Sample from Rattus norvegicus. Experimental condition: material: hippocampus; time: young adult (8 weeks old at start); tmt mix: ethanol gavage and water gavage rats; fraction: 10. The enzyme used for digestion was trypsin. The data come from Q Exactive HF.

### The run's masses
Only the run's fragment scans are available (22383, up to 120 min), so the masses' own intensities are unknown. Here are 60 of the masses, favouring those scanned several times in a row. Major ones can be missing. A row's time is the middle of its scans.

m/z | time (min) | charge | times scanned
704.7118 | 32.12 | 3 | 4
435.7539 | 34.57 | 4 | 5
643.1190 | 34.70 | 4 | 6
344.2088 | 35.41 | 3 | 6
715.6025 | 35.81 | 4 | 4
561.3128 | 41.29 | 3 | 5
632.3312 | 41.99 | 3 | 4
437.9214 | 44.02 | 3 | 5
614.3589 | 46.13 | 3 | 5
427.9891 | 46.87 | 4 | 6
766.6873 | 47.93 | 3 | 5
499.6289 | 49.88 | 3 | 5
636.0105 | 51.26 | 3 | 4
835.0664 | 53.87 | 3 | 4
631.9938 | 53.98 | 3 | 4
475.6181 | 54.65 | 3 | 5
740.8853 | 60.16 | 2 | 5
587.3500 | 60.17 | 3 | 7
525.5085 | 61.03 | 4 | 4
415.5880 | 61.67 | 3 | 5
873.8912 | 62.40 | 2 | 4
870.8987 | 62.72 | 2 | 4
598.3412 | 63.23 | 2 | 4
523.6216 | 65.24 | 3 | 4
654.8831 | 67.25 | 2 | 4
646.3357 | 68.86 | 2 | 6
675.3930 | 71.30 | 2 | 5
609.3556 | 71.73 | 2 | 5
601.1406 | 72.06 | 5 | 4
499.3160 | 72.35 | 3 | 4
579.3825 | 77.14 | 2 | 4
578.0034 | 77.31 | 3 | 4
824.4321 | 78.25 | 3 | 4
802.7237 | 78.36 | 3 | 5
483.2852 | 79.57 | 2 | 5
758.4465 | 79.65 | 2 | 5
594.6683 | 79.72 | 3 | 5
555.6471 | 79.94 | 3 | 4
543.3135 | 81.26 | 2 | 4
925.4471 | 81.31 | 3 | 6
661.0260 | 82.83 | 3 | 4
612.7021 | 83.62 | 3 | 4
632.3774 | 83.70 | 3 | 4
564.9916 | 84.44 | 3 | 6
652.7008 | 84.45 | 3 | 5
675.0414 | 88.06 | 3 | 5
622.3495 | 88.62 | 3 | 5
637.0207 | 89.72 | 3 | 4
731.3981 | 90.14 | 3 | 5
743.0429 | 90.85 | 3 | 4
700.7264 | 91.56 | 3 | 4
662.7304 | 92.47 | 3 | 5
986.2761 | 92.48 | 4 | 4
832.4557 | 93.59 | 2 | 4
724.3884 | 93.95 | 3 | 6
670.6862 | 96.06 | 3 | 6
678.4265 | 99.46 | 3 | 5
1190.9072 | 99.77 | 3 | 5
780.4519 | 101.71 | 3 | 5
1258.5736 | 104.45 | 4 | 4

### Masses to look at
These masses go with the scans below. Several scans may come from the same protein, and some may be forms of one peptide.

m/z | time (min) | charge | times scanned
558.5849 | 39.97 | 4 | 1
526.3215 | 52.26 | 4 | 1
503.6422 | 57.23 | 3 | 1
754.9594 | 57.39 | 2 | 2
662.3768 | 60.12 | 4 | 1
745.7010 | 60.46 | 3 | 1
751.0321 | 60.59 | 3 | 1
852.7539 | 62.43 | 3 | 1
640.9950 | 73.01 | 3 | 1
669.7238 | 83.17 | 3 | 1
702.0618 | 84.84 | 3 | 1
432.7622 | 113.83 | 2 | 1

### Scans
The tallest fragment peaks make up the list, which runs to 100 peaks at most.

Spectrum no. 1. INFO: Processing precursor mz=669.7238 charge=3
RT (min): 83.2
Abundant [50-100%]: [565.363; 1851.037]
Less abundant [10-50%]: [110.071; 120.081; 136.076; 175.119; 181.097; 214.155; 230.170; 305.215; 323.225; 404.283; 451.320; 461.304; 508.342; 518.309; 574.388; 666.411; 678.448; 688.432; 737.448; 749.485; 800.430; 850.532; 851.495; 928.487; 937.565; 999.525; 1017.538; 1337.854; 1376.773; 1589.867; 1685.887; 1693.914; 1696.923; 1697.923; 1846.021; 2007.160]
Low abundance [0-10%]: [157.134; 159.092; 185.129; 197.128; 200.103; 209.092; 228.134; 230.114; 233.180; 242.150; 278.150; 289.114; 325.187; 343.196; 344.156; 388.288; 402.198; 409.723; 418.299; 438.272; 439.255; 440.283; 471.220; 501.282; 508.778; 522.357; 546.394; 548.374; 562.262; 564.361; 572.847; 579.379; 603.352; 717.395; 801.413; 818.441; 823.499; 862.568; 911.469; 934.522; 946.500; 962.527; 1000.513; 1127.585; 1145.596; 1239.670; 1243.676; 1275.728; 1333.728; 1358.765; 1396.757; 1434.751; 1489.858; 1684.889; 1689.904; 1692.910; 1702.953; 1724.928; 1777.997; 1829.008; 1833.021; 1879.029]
Possible identities:
  QLTIFNTQAQIAIGGK[TMTpro], 0.99
Identified fragments:
120.081,immonium F
214.155,a2
228.134,int IGG
242.150,b2
305.215,intact tag
325.187,b3-H2O
343.196,b3
344.156,int NTQ
438.272,b4-H2O
439.255,b4-NH3
451.320,y1
508.342,y2
565.363,y3
603.352,b5
678.448,y4
717.395,b6
749.485,y5
800.430,b7-H2O
801.413,b7-NH3
818.441,b7
862.568,y6
928.487,b8-H2O
946.500,b8
999.525,b9-H2O
1000.513,b9-NH3
1017.538,b9
1127.585,b10-H2O
1145.596,b10
2007.160,p

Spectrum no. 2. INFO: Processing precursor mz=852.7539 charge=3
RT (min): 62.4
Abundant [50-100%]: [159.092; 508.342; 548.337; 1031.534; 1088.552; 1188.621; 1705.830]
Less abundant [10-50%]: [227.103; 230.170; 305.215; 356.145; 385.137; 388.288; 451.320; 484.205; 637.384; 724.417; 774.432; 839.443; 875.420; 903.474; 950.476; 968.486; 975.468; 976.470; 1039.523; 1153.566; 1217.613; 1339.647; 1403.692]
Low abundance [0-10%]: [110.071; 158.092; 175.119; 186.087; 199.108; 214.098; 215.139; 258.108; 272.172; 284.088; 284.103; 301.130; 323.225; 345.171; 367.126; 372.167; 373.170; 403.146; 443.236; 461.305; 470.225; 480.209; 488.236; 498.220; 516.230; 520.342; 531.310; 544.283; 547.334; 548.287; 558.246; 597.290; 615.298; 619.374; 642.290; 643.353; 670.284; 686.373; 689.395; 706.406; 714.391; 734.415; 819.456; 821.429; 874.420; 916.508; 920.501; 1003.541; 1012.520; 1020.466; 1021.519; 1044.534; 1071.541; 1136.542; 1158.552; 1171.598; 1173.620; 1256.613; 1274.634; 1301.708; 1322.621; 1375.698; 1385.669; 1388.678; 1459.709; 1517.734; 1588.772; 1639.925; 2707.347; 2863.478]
Possible identities:
  DK[TMTpro]PEEQWWNAEDSEGK[TMTpro], 0.98
Identified fragments:
158.092,int NA-CO
159.092,immonium W
186.087,int NA
199.108,int PE-CO
227.103,int PE
258.108,int EQ
301.130,int WN
305.215,intact tag
356.145,int PEE
372.167,int WNA
403.146,int AEDS
443.236,b5-H2O^2
451.320,y1
484.205,int PEEQ
508.342,y2
520.342,a2
531.310,b2-NH3
548.337,b2
558.246,int WWNA
619.374,y3-H2O
637.384,y3
670.284,int PEEQW
706.406,y4-H2O
724.417,y4
774.432,b4
821.429,y5-H2O
839.443,y5
903.474,b5
950.476,y6-H2O
968.486,y6
1003.541,a6
1021.519,y7-H2O
1031.534,b6
1039.523,y7
1136.542,y8-NH3
1153.566,y8
1217.613,b7
1322.621,y9-NH3
1339.647,y9
1375.698,a8
1403.692,b8
1517.734,b9
1588.772,b10

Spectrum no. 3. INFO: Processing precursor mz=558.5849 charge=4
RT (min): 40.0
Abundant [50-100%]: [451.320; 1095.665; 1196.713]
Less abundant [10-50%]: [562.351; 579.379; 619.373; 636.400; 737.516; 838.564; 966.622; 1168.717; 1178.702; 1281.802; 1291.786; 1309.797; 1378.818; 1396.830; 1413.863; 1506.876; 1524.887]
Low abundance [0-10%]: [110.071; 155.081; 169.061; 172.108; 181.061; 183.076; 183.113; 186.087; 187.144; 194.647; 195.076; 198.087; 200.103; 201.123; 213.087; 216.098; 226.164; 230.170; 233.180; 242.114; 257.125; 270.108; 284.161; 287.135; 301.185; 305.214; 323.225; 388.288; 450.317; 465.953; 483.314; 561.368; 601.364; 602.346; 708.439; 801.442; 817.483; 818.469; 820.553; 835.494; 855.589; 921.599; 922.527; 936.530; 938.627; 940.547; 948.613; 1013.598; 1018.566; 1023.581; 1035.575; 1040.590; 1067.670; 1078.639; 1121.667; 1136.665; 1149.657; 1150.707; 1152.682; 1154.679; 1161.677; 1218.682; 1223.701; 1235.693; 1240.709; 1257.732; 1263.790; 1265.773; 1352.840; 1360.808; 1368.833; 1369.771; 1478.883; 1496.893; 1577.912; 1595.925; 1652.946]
Possible identities:
  [TMTpro]-K[TMTpro]TQETLSQAGQK[TMTpro], 0.99
Identified fragments:
172.108,int QA-CO
183.113,int LS-H2O
186.087,int GQ
198.087,int SQ-H2O
200.103,int QA
201.123,int LS
216.098,int SQ
226.164,y1^2
257.125,int QAG
287.135,int SQA
305.214,intact tag
451.320,y1
561.368,y2-H2O
562.351,y2-NH3
579.379,y2
619.373,y3-NH3
636.400,y3
737.516,b1
818.469,y5-NH3
820.553,b2-H2O
835.494,y5
838.564,b2
922.527,y6
938.627,a3
948.613,b3-H2O
966.622,b3
1067.670,a4
1078.639,b4-NH3
1095.665,b4
1136.665,y8
1168.717,a5
1178.702,b5-H2O
1196.713,b5
1281.802,a6
1291.786,b6-H2O
1309.797,b6
1368.833,a7
1378.818,b7-H2O
1396.830,b7
1496.893,a8
1506.876,b8-H2O
1524.887,b8
1577.912,b9-H2O
1595.925,b9
1652.946,b10

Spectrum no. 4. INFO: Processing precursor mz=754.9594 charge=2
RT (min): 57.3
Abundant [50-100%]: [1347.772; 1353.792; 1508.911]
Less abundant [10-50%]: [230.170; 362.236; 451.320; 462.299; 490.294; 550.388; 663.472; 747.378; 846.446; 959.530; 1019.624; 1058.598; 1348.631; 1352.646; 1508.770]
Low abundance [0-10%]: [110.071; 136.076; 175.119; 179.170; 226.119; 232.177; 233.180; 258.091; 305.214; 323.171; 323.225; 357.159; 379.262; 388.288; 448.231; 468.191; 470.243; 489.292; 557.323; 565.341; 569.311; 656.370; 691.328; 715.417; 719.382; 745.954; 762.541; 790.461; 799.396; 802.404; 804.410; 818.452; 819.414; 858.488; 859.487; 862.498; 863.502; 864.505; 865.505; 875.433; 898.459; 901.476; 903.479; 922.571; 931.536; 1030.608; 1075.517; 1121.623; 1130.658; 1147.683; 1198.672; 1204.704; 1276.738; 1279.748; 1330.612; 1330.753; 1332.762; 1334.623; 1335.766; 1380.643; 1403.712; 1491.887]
Possible identities:
  [TMTpro]-GQPC[Carbamidomethyl]VLVK[TMTpro], 0.99
Identified fragments:
305.214,intact tag
357.159,int PC[Carbamidomethyl]V
362.236,b1
451.320,y1
462.299,a2
470.243,int PC[Carbamidomethyl]VL
490.294,b2
550.388,y2
569.311,int PC[Carbamidomethyl]VLV
663.472,y3
719.382,a4
745.954,p-H2O^2
747.378,b4
762.541,y4
818.452,a5
846.446,b5
922.571,y5
931.536,a6
959.530,b6
1019.624,y6
1030.608,a7
1058.598,b7
1130.658,y7-NH3
1147.683,y7
1508.911,p

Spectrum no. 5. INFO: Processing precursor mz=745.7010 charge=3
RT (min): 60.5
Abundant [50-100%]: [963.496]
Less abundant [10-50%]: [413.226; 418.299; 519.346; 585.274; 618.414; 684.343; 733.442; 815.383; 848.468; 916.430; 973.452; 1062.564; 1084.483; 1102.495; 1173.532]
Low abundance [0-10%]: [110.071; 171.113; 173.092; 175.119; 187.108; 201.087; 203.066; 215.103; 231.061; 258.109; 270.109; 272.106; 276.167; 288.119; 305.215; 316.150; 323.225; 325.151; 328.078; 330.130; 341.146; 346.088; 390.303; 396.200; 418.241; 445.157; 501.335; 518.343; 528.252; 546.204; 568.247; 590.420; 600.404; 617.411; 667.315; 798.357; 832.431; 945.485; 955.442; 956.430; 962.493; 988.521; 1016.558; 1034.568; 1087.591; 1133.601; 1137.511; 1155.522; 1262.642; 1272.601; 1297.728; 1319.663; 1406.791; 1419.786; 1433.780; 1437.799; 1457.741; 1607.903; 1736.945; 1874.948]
Possible identities:
  [TMTpro]-LTVDDDVAEGTMVGDHTR, 0.99
Identified fragments:
110.071,immonium H
171.113,int VA
173.092,int AE-CO
175.119,y1
187.108,int VD-CO
201.087,int AE
203.066,int DD-CO
215.103,int VD
231.061,int DD
258.109,int AEG
270.109,int EGT-H2O
276.167,y2
288.119,int EGT
305.215,intact tag
316.150,int TVD
330.130,int VDD
346.088,int DDD
390.303,a1
396.200,y3-NH3
413.226,y3
418.299,b1
445.157,int VDDD
501.335,b2-H2O
519.346,b2
528.252,y4
568.247,y5-NH3
585.274,y5
590.420,a3
600.404,b3-H2O
618.414,b3
667.315,y6-NH3
684.343,y6
733.442,b4
798.357,y7-NH3
815.383,y7
848.468,b5
916.430,y8
945.485,b6-H2O
955.442,y9-H2O
956.430,y9-NH3
963.496,b6
973.452,y9
1034.568,a7
1062.564,b7
1084.483,y10-H2O
1102.495,y10
1133.601,b8
1155.522,y11-H2O
1173.532,y11
1262.642,b9
1272.601,y12
1319.663,b10

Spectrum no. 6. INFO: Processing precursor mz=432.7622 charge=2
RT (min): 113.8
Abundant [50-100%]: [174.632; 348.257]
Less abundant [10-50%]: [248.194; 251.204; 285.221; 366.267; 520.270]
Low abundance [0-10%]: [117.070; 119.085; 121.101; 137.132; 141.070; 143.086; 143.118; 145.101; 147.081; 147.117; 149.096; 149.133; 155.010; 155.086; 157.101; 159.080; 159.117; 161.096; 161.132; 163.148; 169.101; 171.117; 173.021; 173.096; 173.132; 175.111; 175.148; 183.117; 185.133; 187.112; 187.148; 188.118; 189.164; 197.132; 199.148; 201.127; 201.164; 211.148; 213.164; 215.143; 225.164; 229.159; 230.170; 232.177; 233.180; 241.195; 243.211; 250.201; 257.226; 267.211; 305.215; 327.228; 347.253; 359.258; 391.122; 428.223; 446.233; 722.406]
Possible identities: unknown

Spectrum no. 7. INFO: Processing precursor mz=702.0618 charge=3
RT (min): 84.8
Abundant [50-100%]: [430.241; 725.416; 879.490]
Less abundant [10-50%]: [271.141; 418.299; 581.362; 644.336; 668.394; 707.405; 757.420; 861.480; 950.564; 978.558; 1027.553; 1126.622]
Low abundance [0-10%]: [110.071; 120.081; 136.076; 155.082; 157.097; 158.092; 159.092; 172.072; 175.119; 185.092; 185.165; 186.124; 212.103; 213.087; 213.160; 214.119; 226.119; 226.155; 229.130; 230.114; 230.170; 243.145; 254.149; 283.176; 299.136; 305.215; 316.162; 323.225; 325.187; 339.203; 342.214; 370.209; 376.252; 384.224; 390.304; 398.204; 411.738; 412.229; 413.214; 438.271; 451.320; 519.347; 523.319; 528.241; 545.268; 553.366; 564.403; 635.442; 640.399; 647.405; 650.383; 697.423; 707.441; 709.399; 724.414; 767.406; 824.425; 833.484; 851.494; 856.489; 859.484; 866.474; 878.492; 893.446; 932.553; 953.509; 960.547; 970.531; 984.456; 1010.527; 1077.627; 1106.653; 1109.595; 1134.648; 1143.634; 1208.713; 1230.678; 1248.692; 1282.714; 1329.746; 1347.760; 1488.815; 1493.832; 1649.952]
Possible identities:
  [TMTpro]-LYSGPGVVGNVLVDPSAR, 0.99
Identified fragments:
136.076,immonium Y
155.082,int GP
157.097,int GV
158.092,y1-NH3
172.072,int GN
175.119,y1
185.092,int PS
185.165,int VL-CO
186.124,int NV-CO
212.103,int GPG
213.087,int DP
213.160,int VL
214.119,int NV
229.130,y2-NH3
254.149,int PGV
271.141,int VGN
299.136,int SGPG
305.215,intact tag
316.162,y3-NH3
370.209,y7-H2O^2
384.224,int GNVL
390.304,a1
412.229,y4-H2O
413.214,y4-NH3
418.299,b1
430.241,y4
528.241,y5-NH3
545.268,y5
553.366,a2
581.362,b2
640.399,a3
644.336,y6
650.383,b3-H2O
668.394,b3
697.423,a4
707.405,b4-H2O
725.416,b4
757.420,y7
851.494,a6
856.489,y8
861.480,b6-H2O
879.490,b6
950.564,a7
953.509,y9-NH3
960.547,b7-H2O
970.531,y9
978.558,b7
1010.527,y10-NH3
1027.553,y10
1077.627,b8
1106.653,a9
1109.595,y11-NH3
1126.622,y11
1134.648,b9
1230.678,b10-H2O
1248.692,b10
1282.714,y13
1329.746,b11-H2O
1347.760,b11

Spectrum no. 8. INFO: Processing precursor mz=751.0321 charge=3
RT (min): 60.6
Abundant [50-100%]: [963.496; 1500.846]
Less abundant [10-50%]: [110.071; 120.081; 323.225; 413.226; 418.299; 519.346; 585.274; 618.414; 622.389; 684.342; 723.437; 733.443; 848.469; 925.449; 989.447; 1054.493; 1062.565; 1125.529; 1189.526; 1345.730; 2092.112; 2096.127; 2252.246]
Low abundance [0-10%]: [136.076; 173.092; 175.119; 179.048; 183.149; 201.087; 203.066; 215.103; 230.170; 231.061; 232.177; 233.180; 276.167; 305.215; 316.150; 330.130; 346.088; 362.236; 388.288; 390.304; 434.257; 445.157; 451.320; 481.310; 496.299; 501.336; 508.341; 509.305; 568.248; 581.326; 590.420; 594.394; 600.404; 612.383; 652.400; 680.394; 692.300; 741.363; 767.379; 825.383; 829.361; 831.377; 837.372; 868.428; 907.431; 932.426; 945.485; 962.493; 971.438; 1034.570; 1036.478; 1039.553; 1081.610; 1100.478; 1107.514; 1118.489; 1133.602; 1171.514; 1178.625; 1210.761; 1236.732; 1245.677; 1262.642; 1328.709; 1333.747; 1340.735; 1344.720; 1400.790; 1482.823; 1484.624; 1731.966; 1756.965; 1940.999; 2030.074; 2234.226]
Relative to scan 5, this peptide measures about 15.99 Da heavier. The peaks in common include that scan's b7, b8, b9, y1, y2, y3, y5 and y6. Moved by the same mass: scan 5's y7 to 831.377, y8 to 932.426, y9 to 989.447, y10 to 1118.489, y11 to 1189.526.
Possible identities:
  [TMTpro]-LTVDDDVAEGTM[Oxidation]VGDHTR, 0.99
Identified fragments:
110.071,immonium H
173.092,int AE-CO
175.119,y1
201.087,int AE
203.066,int DD-CO
215.103,int VD
231.061,int DD
276.167,y2
305.215,intact tag
316.150,int TVD
330.130,int VDD
346.088,int DDD
390.304,a1
413.226,y3
418.299,b1
445.157,int VDDD
501.336,b2-H2O
519.346,b2
568.248,y5-NH3
585.274,y5
590.420,a3
600.404,b3-H2O
618.414,b3
684.342,y6
733.443,b4
767.379,y7-CH4SO
831.377,y7
848.469,b5
868.428,y8-CH4SO
925.449,y9-CH4SO
932.426,y8
945.485,b6-H2O
963.496,b6
971.438,y9-H2O
989.447,y9
1034.570,a7
1054.493,y10-CH4SO
1062.565,b7
1100.478,y10-H2O
1118.489,y10
1125.529,y11-CH4SO
1133.602,b8
1171.514,y11-H2O
1189.526,y11
1262.642,b9

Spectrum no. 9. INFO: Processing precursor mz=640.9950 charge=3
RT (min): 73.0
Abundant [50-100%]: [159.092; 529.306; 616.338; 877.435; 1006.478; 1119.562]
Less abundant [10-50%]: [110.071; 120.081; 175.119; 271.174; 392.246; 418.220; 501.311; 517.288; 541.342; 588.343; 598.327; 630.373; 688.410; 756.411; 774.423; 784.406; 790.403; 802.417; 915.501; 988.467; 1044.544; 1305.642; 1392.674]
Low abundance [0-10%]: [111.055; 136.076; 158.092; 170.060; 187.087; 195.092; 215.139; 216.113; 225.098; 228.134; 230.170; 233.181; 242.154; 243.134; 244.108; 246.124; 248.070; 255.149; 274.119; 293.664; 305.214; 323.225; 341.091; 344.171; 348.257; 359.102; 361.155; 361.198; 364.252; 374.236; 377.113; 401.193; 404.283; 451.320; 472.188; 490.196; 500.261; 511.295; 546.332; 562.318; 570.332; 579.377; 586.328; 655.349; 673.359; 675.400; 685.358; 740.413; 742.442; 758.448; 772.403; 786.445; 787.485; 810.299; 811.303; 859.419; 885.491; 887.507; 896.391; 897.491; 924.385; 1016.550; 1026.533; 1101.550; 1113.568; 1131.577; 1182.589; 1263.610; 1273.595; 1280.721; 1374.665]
Possible identities:
  [TMTpro]-SHSWLESC[Carbamidomethyl]IVGWR, 0.99
Identified fragments:
110.071,immonium H
158.092,y1-NH3
159.092,immonium W
175.119,y1
215.139,int LE-CO
216.113,int GW-CO
225.098,int HS
243.134,int LE
244.108,int GW
246.124,int SW-CO
248.070,int SC[Carbamidomethyl]
274.119,int SW
305.214,intact tag
344.171,y2-NH3
359.102,int ESC[Carbamidomethyl]-H2O
361.155,int SC[Carbamidomethyl]I
361.198,y2
364.252,a1
377.113,int ESC[Carbamidomethyl]
392.246,b1
401.193,y3-NH3
418.220,y3
490.196,int LESC[Carbamidomethyl]
500.261,y4-NH3
501.311,a2
511.295,b2-H2O
517.288,y4
529.306,b2
588.343,a3
598.327,b3-H2O
616.338,b3
630.373,y5
774.423,a4
784.406,b4-H2O
790.403,y6
802.417,b4
859.419,y7-H2O
877.435,y7
887.507,a5
897.491,b5-H2O
915.501,b5
988.467,y8-H2O
1006.478,y8
1016.550,a6
1026.533,b6-H2O
1044.544,b6
1101.550,y9-H2O
1113.568,b7-H2O
1119.562,y9
1131.577,b7
1273.595,b8-H2O
1305.642,y10
1374.665,y11-H2O
1392.674,y11

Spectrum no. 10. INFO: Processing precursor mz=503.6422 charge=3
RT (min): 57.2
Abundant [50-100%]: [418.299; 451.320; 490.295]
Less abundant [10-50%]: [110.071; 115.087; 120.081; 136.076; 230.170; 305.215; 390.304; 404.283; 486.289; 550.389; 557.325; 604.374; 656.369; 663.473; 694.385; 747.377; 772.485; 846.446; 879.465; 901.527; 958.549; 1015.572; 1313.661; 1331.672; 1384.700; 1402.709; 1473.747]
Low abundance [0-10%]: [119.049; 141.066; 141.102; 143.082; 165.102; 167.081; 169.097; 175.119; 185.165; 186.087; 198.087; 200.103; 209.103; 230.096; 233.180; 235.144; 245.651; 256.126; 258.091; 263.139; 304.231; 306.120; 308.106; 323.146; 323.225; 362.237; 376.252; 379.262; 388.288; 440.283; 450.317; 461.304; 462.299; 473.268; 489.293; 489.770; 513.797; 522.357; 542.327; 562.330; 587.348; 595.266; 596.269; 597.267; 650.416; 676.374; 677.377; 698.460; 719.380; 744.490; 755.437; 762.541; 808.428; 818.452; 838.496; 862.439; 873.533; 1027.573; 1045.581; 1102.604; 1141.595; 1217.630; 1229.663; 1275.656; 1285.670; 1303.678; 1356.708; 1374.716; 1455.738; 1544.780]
The same neutral mass as scan 4, in a different charge state and at about the same time. The peaks in common include scan 4's b1, b2, b4, b5, y1, y2, y3 and y4.
Possible identities:
  [TMTpro]-GQPC[Carbamidomethyl]VLVK[TMTpro], 0.99
Identified fragments:
305.215,intact tag
362.237,b1
451.320,y1
462.299,a2
473.268,b2-NH3
490.295,b2
550.389,y2
587.348,b3
663.473,y3
719.380,a4
747.377,b4
762.541,y4
818.452,a5
846.446,b5

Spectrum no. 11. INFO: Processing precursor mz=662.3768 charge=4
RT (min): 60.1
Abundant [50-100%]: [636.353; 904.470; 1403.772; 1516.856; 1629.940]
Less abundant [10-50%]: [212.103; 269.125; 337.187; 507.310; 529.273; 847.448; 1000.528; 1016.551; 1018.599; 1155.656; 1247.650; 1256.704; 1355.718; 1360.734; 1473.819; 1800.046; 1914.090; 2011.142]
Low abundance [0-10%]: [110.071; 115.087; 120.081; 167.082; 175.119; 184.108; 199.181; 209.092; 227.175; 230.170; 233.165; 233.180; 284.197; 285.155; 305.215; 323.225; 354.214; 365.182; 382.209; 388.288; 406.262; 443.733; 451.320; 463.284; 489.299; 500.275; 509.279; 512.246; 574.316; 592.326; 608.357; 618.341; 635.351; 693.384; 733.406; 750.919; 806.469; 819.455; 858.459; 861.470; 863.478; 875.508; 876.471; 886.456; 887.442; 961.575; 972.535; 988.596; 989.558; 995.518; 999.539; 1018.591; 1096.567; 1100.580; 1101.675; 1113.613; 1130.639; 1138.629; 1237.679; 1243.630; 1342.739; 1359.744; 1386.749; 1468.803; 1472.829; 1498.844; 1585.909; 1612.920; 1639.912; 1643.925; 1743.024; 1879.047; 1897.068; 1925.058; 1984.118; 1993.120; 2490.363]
Possible identities:
  [TMTpro]-TTEPNGLILFTHGK[TMTpro]PQER, 0.99
Identified fragments:
110.071,immonium H
120.081,immonium F
175.119,y1
184.108,int PN-CO
199.181,int LI-CO
212.103,int PN
227.175,int LI
269.125,int PNG
284.197,int GLI
285.155,int NGL
305.215,intact tag
382.209,int PNGL
406.262,b1
489.299,b2-H2O
507.310,b2
512.246,y4-NH3
529.273,y4
608.357,a3
618.341,b3-H2O
636.353,b3
693.384,y9-H2O^2
733.406,b4
806.469,y11-H2O^2
819.455,a5
847.448,b5
876.471,a6
886.456,b6-H2O
887.442,b6-NH3
904.470,b6
961.575,y5
999.539,b7-H2O
1000.528,b7-NH3
1018.599,y6
1113.613,b8-NH3
1130.639,b8
1138.629,y7-NH3
1155.656,y7
1256.704,y8
1386.749,y9-NH3
1403.772,y9
1473.819,b11-H2O
1498.844,y10-H2O
1516.856,y10
1612.920,y11-NH3
1629.940,y11
1743.024,y12
1800.046,y13
1897.068,y14-NH3
1914.090,y14
1993.120,y15-H2O
2011.142,y15

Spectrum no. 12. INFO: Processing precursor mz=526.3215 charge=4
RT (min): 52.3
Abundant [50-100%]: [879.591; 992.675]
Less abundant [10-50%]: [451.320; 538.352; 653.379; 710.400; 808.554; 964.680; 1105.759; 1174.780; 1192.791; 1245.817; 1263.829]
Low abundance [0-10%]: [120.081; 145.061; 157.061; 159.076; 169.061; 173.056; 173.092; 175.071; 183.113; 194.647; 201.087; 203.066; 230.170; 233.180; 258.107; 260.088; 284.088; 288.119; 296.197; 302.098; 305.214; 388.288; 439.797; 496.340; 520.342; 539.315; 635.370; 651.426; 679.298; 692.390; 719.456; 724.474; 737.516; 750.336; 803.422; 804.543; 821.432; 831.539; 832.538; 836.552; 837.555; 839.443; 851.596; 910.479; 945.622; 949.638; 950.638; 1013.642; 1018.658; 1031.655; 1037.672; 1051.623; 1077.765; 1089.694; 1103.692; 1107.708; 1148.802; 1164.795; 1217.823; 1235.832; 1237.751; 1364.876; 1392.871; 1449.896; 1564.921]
Possible identities:
  [TMTpro]-K[TMTpro]AAIISAEGDSK[TMTpro], 0.99
Identified fragments:
145.061,int GD-CO
159.076,int SA
173.056,int GD
173.092,int AE-CO
175.071,int DS-CO
201.087,int AE
203.066,int DS
258.107,int AEG
260.088,int GDS
284.088,int EGD-H2O
288.119,int SAE
302.098,int EGD
305.214,intact tag
451.320,y1
520.342,y2-H2O
538.352,y2
635.370,y3-H2O
653.379,y3
692.390,y4-H2O
710.400,y4
737.516,b1
808.554,b2
821.432,y5-H2O
839.443,y5
851.596,a3
879.591,b3
910.479,y6
964.680,a4
992.675,b4
1077.765,a5
1105.759,b5
1164.795,a6
1174.780,b6-H2O
1192.791,b6
1235.832,a7
1245.817,b7-H2O
1263.829,b7
1364.876,a8
1392.871,b8
1449.896,b9
1564.921,b10

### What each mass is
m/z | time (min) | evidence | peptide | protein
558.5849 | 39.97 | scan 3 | [TMTpro]-K[TMTpro]TQETLSQAGQK[TMTpro] | Tpd52l2
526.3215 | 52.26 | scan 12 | [TMTpro]-K[TMTpro]AAIISAEGDSK[TMTpro] | Phb1
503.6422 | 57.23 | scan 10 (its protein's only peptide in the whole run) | [TMTpro]-GQPC[Carbamidomethyl]VLVK[TMTpro] | Atp1b3 (rests on one peptide)
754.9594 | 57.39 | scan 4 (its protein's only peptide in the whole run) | [TMTpro]-GQPC[Carbamidomethyl]VLVK[TMTpro] | Atp1b3 (rests on one peptide)
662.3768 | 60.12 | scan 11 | [TMTpro]-TTEPNGLILFTHGK[TMTpro]PQER | a variant or close relative of Nrxn3
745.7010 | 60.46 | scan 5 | [TMTpro]-LTVDDDVAEGTMVGDHTR | Nrxn3
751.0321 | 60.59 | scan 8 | [TMTpro]-LTVDDDVAEGTM[Oxidation]VGDHTR | Nrxn3
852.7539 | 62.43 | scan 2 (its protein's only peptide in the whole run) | DK[TMTpro]PEEQWWNAEDSEGK[TMTpro] | Crk (rests on one peptide)
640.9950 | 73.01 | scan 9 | [TMTpro]-SHSWLESC[Carbamidomethyl]IVGWR | Gmppb
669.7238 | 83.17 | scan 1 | QLTIFNTQAQIAIGGK[TMTpro] | Nrxn3
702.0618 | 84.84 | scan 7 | [TMTpro]-LYSGPGVVGNVLVDPSAR | Gmppb
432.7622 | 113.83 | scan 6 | unassigned | -

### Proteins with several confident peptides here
- Scans 1, 5, 8 and 11: 3 peptides of Neurexin-3 (Nrxn3, Q07310) or of its close relatives.
- Scans 7 and 9: 2 peptides of Mannose-1-phosphate guanylyltransferase catalytic subunit beta (Gmppb, A6I329). These scans cover residues 244-261 and 299-311 of its 360 residues.